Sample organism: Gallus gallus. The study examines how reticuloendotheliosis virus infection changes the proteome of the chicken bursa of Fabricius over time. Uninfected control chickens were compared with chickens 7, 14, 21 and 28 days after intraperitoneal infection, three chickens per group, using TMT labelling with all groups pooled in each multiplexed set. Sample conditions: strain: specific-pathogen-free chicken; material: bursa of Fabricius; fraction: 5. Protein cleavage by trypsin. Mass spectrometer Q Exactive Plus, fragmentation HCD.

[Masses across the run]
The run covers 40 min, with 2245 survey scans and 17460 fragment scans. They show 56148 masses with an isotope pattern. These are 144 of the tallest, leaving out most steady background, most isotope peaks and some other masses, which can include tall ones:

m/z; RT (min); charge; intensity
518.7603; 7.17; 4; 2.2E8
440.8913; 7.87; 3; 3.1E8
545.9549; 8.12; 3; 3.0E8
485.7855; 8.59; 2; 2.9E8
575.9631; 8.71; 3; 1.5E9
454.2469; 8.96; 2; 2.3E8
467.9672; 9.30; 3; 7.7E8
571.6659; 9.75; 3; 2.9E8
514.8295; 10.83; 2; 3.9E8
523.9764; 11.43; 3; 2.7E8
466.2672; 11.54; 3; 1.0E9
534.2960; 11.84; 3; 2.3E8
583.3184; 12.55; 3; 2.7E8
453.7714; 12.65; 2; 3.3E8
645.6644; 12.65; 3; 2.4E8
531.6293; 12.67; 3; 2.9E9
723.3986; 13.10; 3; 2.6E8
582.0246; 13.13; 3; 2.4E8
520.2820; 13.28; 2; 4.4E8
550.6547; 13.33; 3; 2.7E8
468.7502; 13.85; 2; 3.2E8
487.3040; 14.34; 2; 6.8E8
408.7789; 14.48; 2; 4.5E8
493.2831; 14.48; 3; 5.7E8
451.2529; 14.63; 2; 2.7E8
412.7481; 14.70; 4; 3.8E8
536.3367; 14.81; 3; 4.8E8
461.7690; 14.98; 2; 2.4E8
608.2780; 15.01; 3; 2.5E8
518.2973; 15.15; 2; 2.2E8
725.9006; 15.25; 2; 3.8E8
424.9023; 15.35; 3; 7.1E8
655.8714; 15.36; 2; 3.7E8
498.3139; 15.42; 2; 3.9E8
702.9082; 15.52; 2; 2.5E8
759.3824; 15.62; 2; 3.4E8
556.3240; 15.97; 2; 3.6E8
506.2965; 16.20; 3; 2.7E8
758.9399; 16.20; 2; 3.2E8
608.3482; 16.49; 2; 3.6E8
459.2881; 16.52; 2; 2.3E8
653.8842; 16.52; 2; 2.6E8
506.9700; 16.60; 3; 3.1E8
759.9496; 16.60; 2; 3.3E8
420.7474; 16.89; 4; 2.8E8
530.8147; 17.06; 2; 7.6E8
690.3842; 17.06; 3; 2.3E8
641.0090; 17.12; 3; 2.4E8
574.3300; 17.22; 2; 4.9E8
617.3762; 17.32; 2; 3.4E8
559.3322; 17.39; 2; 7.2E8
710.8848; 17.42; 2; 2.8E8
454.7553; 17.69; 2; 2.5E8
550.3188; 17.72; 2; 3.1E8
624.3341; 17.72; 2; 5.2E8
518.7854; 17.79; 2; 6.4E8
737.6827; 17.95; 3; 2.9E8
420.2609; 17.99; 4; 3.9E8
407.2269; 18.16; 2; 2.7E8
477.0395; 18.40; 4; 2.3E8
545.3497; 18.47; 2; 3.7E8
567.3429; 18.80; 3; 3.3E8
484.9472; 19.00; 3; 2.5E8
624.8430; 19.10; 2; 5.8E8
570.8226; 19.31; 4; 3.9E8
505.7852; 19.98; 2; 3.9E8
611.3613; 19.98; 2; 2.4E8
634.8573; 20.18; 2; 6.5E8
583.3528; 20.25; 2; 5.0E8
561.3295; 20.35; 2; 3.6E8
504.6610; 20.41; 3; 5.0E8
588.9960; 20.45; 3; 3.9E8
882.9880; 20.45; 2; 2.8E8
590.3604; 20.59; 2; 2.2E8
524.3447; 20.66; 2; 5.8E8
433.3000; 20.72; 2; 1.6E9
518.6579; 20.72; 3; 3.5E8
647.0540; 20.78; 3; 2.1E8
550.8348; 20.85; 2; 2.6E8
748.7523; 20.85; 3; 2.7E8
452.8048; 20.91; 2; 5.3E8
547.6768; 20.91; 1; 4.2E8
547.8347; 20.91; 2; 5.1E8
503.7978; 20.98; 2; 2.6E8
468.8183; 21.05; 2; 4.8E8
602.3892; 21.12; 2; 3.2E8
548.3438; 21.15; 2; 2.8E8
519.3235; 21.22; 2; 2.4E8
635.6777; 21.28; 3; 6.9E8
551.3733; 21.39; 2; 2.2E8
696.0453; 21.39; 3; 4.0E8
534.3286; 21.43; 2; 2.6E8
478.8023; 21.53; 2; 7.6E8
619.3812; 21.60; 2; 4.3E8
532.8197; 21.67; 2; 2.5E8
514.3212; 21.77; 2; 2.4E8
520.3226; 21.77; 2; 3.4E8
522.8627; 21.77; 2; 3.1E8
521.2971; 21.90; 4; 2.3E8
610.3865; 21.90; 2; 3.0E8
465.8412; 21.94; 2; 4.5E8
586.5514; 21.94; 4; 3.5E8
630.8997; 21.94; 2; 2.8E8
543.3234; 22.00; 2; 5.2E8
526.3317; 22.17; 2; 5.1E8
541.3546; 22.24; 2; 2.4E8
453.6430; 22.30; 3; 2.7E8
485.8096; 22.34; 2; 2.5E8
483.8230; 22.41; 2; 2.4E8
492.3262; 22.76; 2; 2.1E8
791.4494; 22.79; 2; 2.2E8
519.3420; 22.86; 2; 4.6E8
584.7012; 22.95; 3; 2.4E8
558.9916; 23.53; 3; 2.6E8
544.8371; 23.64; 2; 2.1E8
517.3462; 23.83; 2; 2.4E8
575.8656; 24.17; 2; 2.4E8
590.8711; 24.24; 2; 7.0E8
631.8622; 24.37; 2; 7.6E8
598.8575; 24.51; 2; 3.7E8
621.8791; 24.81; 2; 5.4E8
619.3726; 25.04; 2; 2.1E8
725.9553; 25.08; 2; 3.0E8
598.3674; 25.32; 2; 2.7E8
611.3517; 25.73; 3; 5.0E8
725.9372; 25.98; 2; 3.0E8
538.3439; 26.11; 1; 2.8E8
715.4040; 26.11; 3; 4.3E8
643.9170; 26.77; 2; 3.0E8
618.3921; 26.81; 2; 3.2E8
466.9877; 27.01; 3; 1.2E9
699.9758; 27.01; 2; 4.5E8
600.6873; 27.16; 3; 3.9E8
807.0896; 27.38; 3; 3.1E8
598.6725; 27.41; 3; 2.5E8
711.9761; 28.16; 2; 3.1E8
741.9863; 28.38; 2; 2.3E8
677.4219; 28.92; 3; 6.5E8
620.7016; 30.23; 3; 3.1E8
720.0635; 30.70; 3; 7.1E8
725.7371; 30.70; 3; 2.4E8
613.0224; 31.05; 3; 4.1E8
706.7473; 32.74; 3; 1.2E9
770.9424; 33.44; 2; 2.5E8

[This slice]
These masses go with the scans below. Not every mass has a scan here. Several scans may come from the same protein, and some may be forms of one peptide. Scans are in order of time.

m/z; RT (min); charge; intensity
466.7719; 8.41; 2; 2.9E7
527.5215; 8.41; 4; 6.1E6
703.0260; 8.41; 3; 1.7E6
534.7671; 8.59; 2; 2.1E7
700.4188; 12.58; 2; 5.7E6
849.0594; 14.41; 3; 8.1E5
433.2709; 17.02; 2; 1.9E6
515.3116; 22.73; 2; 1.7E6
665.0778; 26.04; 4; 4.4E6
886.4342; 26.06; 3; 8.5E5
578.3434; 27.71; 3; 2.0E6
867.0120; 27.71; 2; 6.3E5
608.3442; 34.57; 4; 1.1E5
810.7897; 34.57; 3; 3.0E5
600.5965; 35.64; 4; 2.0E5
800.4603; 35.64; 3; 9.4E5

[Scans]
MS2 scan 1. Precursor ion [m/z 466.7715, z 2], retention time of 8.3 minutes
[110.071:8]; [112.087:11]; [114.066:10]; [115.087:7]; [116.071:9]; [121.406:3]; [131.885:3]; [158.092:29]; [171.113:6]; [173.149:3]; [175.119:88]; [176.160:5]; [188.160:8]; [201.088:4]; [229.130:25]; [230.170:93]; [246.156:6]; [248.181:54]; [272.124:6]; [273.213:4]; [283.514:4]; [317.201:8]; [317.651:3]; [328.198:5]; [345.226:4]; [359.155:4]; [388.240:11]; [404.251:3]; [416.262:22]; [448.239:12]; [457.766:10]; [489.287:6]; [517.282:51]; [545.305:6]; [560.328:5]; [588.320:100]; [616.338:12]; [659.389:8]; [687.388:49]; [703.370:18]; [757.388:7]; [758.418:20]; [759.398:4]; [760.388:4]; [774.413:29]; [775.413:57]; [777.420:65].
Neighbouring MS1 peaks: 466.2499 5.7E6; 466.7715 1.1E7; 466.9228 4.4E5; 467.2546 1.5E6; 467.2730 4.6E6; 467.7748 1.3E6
Putative IDs:
- [+229.1629]-SAEAVAR, probability 99%
Peak labels: 175.119 = y1, 246.156 = y2, 345.226 = y3, 416.262 = y4, 545.305 = y5, 616.338 = y6, 317.201 = b1, 388.240 = b2, 517.282 = b3, 588.320 = b4, 687.388 = b5, 758.418 = b6, 158.092 = y1-NH3, 229.130 = y2-NH3, 328.198 = y3-NH3, 489.287 = a3, 560.328 = a4, 659.389 = a5, 457.766 = p-H2O(2+), 171.113 = internal-AV, 201.088 = internal-AE, 272.124 = internal-AEA, 112.087 = imm(R-NH3), 230.170 = intact tag

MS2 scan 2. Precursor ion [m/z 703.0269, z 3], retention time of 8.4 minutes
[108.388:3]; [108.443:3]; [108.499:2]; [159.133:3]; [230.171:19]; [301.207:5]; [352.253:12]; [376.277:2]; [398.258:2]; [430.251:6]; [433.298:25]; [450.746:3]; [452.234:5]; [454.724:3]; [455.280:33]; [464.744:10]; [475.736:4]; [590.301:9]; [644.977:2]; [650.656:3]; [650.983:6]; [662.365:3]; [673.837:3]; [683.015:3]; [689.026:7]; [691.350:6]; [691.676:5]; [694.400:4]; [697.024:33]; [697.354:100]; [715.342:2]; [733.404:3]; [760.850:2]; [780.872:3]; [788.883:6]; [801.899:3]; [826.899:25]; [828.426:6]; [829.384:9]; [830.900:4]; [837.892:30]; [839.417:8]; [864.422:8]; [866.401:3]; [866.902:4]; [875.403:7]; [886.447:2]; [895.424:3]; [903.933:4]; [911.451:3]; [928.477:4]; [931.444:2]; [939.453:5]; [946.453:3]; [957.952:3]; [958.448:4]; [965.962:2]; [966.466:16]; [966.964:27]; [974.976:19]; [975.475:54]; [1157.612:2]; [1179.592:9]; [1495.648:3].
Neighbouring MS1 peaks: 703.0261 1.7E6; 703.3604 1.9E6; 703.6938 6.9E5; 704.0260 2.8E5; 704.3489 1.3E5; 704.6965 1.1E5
Putative IDs: none found

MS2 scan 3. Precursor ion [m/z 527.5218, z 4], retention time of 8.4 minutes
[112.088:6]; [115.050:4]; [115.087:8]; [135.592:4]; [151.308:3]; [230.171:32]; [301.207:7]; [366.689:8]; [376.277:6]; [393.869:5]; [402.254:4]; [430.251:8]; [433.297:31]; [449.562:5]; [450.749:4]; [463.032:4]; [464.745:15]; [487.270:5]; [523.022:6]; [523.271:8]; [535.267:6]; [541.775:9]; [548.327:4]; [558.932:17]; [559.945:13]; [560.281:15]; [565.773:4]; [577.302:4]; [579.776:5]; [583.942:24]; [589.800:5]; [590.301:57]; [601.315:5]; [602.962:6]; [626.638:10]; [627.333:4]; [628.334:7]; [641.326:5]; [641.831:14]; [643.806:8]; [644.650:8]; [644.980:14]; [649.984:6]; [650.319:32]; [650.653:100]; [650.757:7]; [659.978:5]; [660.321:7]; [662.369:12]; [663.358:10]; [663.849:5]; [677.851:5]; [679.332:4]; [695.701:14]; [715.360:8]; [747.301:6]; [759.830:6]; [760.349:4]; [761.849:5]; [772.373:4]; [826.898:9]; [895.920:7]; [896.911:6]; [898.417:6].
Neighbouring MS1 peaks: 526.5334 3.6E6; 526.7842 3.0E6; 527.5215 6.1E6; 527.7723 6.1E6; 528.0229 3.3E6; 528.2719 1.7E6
Putative IDs:
- [+229.1629]-AEGGGGGGRPGAQAAGGDGK[+229.1629] with a sodium ion in place of a proton (+21.982 Da) (unlocalised), probability 90%
Peak labels: 376.277 = y1, 433.297 = y2, 627.333 = y4, 590.301 = y11(2+), 559.945 = y18(3+), 602.962 = y19(3+), 301.207 = b1, 430.251 = b2, 487.270 = b3, 601.315 = b5, 715.360 = b7, 772.373 = b8, 464.745 = b9(2+), 541.775 = b11(2+), 577.302 = b12(2+), 641.326 = b13(2+), 402.254 = a2, 523.022 = p-H2O(4+), 523.271 = p-NH3(4+), 112.088 = imm(R-NH3), 230.171 = intact tag, 560.281 = y18(3+) M+1

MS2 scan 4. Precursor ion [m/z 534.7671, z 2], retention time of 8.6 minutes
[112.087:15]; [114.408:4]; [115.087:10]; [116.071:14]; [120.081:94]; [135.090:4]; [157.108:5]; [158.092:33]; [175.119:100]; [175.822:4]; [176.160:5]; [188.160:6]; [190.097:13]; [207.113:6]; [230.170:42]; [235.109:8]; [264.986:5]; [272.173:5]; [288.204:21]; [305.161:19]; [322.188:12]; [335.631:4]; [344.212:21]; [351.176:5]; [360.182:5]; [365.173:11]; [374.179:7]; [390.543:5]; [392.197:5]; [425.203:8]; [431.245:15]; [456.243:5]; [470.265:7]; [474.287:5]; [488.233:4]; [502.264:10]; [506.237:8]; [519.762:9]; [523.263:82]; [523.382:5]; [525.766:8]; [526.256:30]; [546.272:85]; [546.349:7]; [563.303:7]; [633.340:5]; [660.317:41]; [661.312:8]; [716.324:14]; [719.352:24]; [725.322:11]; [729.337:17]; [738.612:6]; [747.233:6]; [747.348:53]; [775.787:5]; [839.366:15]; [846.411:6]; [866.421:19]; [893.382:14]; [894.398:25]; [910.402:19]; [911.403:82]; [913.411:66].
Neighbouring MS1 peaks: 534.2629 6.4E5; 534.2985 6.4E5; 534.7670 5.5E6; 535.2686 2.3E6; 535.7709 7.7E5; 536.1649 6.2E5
Putative IDs:
- [+229.1629]-NSDNSFR, probability 99%
Peak labels: 175.119 = y1, 322.188 = y2, 523.263 = y4, 725.322 = y6, 344.212 = b1, 431.245 = b2, 546.272 = b3, 660.317 = b4, 747.348 = b5, 157.108 = y1-H2O, 158.092 = y1-NH3, 305.161 = y2-NH3, 392.197 = y3-NH3, 506.237 = y4-NH3, 729.337 = b5-H2O, 719.352 = a5, 525.766 = p-H2O(2+), 526.256 = p-NH3(2+), 207.113 = internal-SF-CO, 235.109 = internal-SF, 112.087 = imm(R-NH3), 120.081 = imm(F), 230.170 = intact tag

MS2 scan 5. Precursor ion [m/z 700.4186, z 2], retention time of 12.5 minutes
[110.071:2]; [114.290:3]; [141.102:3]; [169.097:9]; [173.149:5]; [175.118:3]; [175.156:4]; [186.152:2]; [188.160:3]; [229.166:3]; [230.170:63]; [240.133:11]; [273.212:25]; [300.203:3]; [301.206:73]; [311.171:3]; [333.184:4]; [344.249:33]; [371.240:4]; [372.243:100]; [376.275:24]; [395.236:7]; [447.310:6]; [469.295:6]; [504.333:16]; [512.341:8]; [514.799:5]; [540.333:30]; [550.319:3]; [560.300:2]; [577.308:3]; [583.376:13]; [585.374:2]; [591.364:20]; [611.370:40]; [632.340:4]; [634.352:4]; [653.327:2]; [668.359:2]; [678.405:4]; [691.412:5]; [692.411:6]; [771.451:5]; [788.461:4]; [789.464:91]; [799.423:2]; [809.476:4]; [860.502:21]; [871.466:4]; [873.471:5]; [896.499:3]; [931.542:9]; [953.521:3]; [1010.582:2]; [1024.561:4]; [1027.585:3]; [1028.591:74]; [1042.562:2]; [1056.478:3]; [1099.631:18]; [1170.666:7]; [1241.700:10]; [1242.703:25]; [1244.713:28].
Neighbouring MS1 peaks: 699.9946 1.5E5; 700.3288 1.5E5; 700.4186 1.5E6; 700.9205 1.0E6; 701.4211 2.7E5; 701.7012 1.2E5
Putative IDs:
- [+229.1629]-AAPAAPTSGAK[+229.1629], probability 99%
Peak labels: 376.275 = y1, 447.310 = y2, 504.333 = y3, 591.364 = y4, 692.411 = y5, 789.464 = y6, 395.236 = y6(2+), 860.502 = y7, 931.542 = y8, 1028.591 = y9, 514.799 = y9(2+), 1099.631 = y10, 550.319 = y10(2+), 301.206 = b1, 372.243 = b2, 469.295 = b3, 540.333 = b4, 611.370 = b5, 809.476 = b7, 896.499 = b8, 953.521 = b9, 1024.561 = b10, 771.451 = y6-H2O, 1010.582 = y9-H2O, 273.212 = a1, 344.249 = a2, 512.341 = a4, 583.376 = a5, 691.412 = p-H2O(2+), 141.102 = internal-AP-CO, 169.097 = internal-AP, 240.133 = internal-APA, 311.171 = internal-APAA, 230.170 = intact tag

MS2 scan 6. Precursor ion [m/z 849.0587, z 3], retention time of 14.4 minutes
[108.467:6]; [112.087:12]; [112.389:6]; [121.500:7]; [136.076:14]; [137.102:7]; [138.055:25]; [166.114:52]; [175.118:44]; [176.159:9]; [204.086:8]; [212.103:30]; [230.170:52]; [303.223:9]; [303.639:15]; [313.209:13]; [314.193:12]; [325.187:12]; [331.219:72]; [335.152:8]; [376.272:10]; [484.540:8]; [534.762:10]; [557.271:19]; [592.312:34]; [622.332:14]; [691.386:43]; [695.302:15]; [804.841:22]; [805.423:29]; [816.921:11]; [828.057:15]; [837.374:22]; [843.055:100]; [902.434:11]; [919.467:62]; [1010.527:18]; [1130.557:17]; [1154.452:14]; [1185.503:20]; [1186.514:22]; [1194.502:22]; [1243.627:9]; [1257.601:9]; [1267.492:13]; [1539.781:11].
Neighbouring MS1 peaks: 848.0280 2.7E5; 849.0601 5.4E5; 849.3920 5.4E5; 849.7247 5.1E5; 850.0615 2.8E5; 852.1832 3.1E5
Putative IDs:
- [+229.1629]-TSSSVNNPNLM[+15.9949]YQEEC[+57.0215]DRR, probability 99%
Peak labels: 175.118 = y1, 166.114 = y2(2+), 303.639 = y4(2+), 331.219 = b1, 592.312 = b4, 691.386 = b5, 805.423 = b6, 919.467 = b7, 1130.557 = b9, 1243.627 = b10, 313.209 = y2-H2O, 314.193 = y2-NH3, 804.841 = y12-H2O(2+), 902.434 = b7-NH3, 303.223 = a1, 843.055 = p-H2O(3+), 212.103 = internal-NP, 325.187 = internal-PNL, 112.087 = imm(R-NH3), 136.076 = imm(Y), 230.170 = intact tag

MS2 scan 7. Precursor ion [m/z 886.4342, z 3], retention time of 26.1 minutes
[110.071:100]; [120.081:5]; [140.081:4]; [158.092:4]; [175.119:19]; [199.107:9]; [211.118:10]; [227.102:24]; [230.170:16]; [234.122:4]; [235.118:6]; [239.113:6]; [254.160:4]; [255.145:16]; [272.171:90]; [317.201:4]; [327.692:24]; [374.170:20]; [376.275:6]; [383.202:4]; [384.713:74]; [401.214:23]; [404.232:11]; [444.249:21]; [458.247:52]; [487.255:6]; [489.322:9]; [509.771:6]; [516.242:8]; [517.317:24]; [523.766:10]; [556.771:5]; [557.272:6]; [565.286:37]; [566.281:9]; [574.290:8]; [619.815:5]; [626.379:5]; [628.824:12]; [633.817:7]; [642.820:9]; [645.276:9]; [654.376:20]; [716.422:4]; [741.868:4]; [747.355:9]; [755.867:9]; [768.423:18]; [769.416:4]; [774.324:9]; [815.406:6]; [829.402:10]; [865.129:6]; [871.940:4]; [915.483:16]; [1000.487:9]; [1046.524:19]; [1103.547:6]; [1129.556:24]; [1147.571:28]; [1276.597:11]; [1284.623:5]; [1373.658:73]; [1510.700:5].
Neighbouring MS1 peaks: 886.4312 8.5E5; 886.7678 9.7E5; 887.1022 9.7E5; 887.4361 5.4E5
Putative IDs:
- [+229.1629]-SSIHNFMTHPEFILEEDEPR, probability 99%
Peak labels: 175.119 = y1, 272.171 = y2, 401.214 = y3, 516.242 = y4, 645.276 = y5, 774.324 = y6, 1000.487 = y8, 1276.597 = y10, 1373.658 = y11, 1510.700 = y12, 317.201 = b1, 404.232 = b2, 517.317 = b3, 654.376 = b4, 327.692 = b4(2+), 768.423 = b5, 384.713 = b5(2+), 915.483 = b6, 458.247 = b6(2+), 1046.524 = b7, 523.766 = b7(2+), 1147.571 = b8, 574.290 = b8(2+), 1284.623 = b9, 642.820 = b9(2+), 755.867 = b11(2+), 829.402 = b12(2+), 158.092 = y1-NH3, 254.160 = y2-H2O, 255.145 = y2-NH3, 383.202 = y3-H2O, 1129.556 = b8-H2O, 565.286 = b8-H2O(2+), 633.817 = b9-H2O(2+), 747.355 = b11-NH3(2+), 489.322 = a3, 626.379 = a4, 199.107 = internal-PE-CO, 211.118 = internal-TH-CO, 227.102 = internal-PE, 235.118 = internal-HP, 239.113 = internal-TH, 374.170 = internal-PEF, 487.255 = internal-PEFI, 110.071 = imm(H), 120.081 = imm(F), 230.170 = intact tag

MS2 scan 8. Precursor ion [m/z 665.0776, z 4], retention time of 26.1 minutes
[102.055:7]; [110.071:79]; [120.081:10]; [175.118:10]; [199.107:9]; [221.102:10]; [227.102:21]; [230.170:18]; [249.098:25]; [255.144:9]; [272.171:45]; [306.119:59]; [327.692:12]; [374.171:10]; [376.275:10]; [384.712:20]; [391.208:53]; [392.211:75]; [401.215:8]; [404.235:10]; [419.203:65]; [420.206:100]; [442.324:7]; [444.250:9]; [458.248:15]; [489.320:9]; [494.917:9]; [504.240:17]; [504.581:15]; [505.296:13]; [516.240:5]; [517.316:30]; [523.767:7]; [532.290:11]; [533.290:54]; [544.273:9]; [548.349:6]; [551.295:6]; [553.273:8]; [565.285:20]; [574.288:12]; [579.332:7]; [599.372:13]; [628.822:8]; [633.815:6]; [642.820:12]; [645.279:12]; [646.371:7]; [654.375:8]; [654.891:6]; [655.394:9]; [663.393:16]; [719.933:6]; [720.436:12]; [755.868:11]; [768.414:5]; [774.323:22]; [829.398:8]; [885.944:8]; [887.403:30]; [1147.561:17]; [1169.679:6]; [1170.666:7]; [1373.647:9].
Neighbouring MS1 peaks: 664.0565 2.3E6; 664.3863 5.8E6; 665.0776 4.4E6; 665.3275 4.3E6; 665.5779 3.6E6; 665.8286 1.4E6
The same neutral mass as scan 7, in a different charge state and at about the same time. Recurring here: scan 7's b12(2+), y1, y2, y3, y4, y5, y6 and y11.
Putative IDs:
- [+229.1629]-SSIHNFMTHPEFILEEDEPR, probability 99%
Peak labels: 175.118 = y1, 272.171 = y2, 401.215 = y3, 516.240 = y4, 645.279 = y5, 774.323 = y6, 887.403 = y7, 1373.647 = y11, 404.235 = b2, 517.316 = b3, 654.375 = b4, 327.692 = b4(2+), 768.414 = b5, 384.712 = b5(2+), 458.248 = b6(2+), 523.767 = b7(2+), 1147.561 = b8, 574.288 = b8(2+), 642.820 = b9(2+), 755.868 = b11(2+), 504.240 = b11(3+), 829.398 = b12(2+), 553.273 = b12(3+), 885.944 = b13(2+), 255.144 = y2-NH3, 565.285 = b8-H2O(2+), 633.815 = b9-H2O(2+), 489.320 = a3, 199.107 = internal-PE-CO, 227.102 = internal-PE, 374.171 = internal-PEF, 102.055 = imm(E), 110.071 = imm(H), 120.081 = imm(F), 230.170 = intact tag

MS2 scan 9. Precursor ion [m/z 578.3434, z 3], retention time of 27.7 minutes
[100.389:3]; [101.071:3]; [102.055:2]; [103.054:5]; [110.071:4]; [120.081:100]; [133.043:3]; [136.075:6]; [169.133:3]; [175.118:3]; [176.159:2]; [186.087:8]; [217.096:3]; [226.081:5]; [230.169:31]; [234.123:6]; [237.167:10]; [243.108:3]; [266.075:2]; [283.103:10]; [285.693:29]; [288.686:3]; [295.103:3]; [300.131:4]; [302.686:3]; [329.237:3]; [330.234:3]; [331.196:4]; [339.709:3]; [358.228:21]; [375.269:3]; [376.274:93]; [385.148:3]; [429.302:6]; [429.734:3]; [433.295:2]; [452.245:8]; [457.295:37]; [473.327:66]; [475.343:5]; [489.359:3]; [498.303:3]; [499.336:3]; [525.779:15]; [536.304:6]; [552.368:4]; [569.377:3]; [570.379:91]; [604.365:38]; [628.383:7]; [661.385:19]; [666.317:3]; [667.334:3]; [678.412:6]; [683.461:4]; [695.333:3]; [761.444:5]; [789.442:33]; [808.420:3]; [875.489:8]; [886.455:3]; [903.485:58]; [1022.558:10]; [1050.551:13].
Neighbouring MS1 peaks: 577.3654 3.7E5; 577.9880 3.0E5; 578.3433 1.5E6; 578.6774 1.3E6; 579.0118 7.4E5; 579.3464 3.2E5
Putative IDs:
- [+229.1629]-QVFGQNFIPPK[+229.1629], probability 99%
Peak labels: 376.274 = y1, 473.327 = y2, 237.167 = y2(2+), 570.379 = y3, 285.693 = y3(2+), 683.461 = y4, 358.228 = b1, 457.295 = b2, 604.365 = b3, 661.385 = b4, 789.442 = b5, 903.485 = b6, 1050.551 = b7, 552.368 = y3-H2O, 886.455 = b6-NH3, 330.234 = a1, 429.302 = a2, 761.444 = a5, 875.489 = a6, 1022.558 = a7, 186.087 = internal-GQ, 243.108 = internal-QN, 300.131 = internal-GQN, 101.071 = imm(Q), 120.081 = imm(F), 230.169 = intact tag

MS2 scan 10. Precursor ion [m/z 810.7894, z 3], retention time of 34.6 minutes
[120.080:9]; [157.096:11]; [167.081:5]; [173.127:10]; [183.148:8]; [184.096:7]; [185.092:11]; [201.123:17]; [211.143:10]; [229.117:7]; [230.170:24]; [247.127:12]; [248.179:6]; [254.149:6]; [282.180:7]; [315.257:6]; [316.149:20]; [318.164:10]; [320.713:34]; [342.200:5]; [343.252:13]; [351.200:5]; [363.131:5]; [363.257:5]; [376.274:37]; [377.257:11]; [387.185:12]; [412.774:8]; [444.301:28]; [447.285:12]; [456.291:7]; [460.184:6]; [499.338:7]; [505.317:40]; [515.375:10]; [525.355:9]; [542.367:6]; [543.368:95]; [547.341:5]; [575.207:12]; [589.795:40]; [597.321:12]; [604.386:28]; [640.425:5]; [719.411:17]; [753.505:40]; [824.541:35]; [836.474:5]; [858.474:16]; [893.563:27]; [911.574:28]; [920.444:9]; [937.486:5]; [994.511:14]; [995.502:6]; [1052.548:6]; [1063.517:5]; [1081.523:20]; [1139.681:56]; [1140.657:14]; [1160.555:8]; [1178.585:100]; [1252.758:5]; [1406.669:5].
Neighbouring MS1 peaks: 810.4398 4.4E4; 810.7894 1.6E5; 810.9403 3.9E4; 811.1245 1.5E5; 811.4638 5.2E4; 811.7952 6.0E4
Putative IDs:
- [+229.1629]-ITVPIASIDIPSGW[+31.9898]DVEK[+229.1629], probability 90%
Peak labels: 376.274 = y1, 505.317 = y2, 604.386 = y3, 719.411 = y4, 937.486 = y5, 994.511 = y6, 1081.523 = y7, 1178.585 = y8, 589.795 = y8(2+), 343.252 = b1, 444.301 = b2, 543.368 = b3, 640.425 = b4, 753.505 = b5, 824.541 = b6, 911.574 = b7, 1139.681 = b9, 1252.758 = b10, 351.200 = y4-H2O(2+), 920.444 = y5-NH3, 1063.517 = y7-H2O, 525.355 = b3-H2O, 893.563 = b7-H2O, 315.257 = a1, 515.375 = a3, 157.096 = internal-PS-CO, 167.081 = internal-PS-H2O, 173.127 = internal-TV-CO, 183.148 = internal-PI-CO, 185.092 = internal-PS, 201.123 = internal-TV, 211.143 = internal-PI, 229.117 = internal-ID, 282.180 = internal-PIA, 316.149 = internal-SID, 342.200 = internal-IDI, 363.131 = internal-SGW[+31.9898], 387.185 = internal-ASID, 460.184 = internal-PSGW[+31.9898], 575.207 = internal-PSGW[+31.9898]D, 597.321 = internal-PIASID, 230.170 = intact tag

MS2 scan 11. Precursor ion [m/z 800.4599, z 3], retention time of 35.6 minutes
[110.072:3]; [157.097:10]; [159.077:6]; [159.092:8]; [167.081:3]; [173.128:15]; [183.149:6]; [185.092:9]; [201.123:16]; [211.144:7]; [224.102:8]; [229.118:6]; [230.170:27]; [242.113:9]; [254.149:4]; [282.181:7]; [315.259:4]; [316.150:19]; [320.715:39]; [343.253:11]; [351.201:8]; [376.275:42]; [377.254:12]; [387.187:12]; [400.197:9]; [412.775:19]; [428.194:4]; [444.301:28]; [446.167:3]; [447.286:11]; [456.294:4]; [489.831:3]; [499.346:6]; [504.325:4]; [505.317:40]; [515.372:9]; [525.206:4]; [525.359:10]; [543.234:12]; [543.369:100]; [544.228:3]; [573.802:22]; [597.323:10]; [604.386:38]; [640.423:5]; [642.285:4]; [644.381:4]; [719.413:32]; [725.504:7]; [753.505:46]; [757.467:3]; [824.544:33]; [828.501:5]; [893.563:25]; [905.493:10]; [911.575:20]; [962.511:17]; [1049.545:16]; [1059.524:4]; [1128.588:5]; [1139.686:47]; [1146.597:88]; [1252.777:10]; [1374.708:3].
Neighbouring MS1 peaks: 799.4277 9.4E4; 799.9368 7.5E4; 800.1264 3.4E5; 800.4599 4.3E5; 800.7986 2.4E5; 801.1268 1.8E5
Putative IDs:
- [+229.1629]-ITVPIASIDIPSGWDVEK[+229.1629] isolated at M+1, probability 99%
Peak labels: 376.275 = y1, 505.317 = y2, 604.386 = y3, 719.413 = y4, 905.493 = y5, 962.511 = y6, 1049.545 = y7, 1146.597 = y8, 573.802 = y8(2+), 1374.708 = y10, 343.253 = b1, 444.301 = b2, 543.369 = b3, 640.423 = b4, 753.505 = b5, 824.544 = b6, 911.575 = b7, 1139.686 = b9, 1252.777 = b10, 351.201 = y4-H2O(2+), 1128.588 = y8-H2O, 525.359 = b3-H2O, 893.563 = b7-H2O, 315.259 = a1, 515.372 = a3, 157.097 = internal-PS-CO, 159.077 = internal-AS, 167.081 = internal-PS-H2O, 173.128 = internal-TV-CO, 183.149 = internal-PI-CO, 185.092 = internal-PS, 201.123 = internal-TV, 211.144 = internal-PI, 224.102 = internal-PSG-H2O, 229.118 = internal-ID, 242.113 = internal-PSG, 282.181 = internal-PIA, 316.150 = internal-SID, 387.187 = internal-ASID, 428.194 = internal-PSGW, 446.167 = internal-SGWD, 597.323 = internal-PIASID, 642.285 = internal-PSGWDV, 159.092 = imm(W), 230.170 = intact tag

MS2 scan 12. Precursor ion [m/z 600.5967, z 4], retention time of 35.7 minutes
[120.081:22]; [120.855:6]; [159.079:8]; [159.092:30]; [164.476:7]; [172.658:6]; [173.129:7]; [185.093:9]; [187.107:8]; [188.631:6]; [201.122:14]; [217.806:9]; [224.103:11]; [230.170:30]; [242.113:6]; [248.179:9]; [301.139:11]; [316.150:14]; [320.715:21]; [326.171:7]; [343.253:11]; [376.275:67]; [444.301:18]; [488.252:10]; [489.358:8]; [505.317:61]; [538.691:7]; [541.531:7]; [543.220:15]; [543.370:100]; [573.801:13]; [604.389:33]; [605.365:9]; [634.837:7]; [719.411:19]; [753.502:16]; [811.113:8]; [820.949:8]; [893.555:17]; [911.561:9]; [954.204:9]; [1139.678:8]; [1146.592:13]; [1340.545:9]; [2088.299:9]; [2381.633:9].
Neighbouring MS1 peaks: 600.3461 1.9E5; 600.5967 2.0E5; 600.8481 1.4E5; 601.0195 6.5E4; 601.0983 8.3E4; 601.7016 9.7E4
Putative IDs:
- [+229.1629]-ITVPIASIDIPSGWDVEK[+229.1629] isolated at M+1, probability 99%
Peak labels: 376.275 = y1, 505.317 = y2, 604.389 = y3, 719.411 = y4, 1146.592 = y8, 573.801 = y8(2+), 343.253 = b1, 444.301 = b2, 543.370 = b3, 753.502 = b5, 911.561 = b7, 1139.678 = b9, 893.555 = b7-H2O, 173.129 = internal-TV-CO, 185.093 = internal-PS, 201.122 = internal-TV, 224.103 = internal-PSG-H2O, 242.113 = internal-PSG, 316.150 = internal-SID, 326.171 = internal-DIP, 543.220 = internal-PSGWD, 159.092 = imm(W), 230.170 = intact tag

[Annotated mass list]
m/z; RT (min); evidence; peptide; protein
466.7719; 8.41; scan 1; [+229.1629]-SAEAVAR; ATP2B4
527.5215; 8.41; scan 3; [+229.1629]-AEGGGGGGRPGAQAAGGDGK[+229.1629] and a sodium ion in place of a proton (+21.982 Da), position not fixed by the fragments; HNRNPU
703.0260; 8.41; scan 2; unknown; -
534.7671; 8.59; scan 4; [+229.1629]-NSDNSFR; ATP2B4
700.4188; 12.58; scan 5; [+229.1629]-AAPAAPTSGAK[+229.1629]; FAM129B
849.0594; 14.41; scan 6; [+229.1629]-TSSSVNNPNLM[+15.9949]YQEEC[+57.0215]DRR; DDX17
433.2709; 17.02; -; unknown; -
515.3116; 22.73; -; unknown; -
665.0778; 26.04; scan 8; [+229.1629]-SSIHNFMTHPEFILEEDEPR; ATP2B4
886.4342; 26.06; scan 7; [+229.1629]-SSIHNFMTHPEFILEEDEPR; ATP2B4
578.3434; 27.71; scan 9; [+229.1629]-QVFGQNFIPPK[+229.1629]; ATP2B4
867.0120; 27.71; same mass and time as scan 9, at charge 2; [+229.1629]-QVFGQNFIPPK[+229.1629]; ATP2B4
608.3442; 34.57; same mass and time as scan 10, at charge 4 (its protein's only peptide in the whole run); [+229.1629]-ITVPIASIDIPSGW[+31.9898]DVEK[+229.1629]; APOA1BP (rests on one peptide)
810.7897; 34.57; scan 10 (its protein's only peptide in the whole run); [+229.1629]-ITVPIASIDIPSGW[+31.9898]DVEK[+229.1629]; APOA1BP (rests on one peptide)
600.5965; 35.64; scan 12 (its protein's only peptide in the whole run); [+229.1629]-ITVPIASIDIPSGWDVEK[+229.1629] isolated at M+1; APOA1BP (rests on one peptide)
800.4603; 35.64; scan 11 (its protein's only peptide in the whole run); [+229.1629]-ITVPIASIDIPSGWDVEK[+229.1629] isolated at M+1; APOA1BP (rests on one peptide)

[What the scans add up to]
- Scans 1, 4, 7, 8 and 9: 4 peptides of Calcium-transporting ATPase (ATP2B4, A0A1D5PJX0). These scans cover residues 38-44, 79-89, 582-588 and 1129-1148 of its 1208 residues.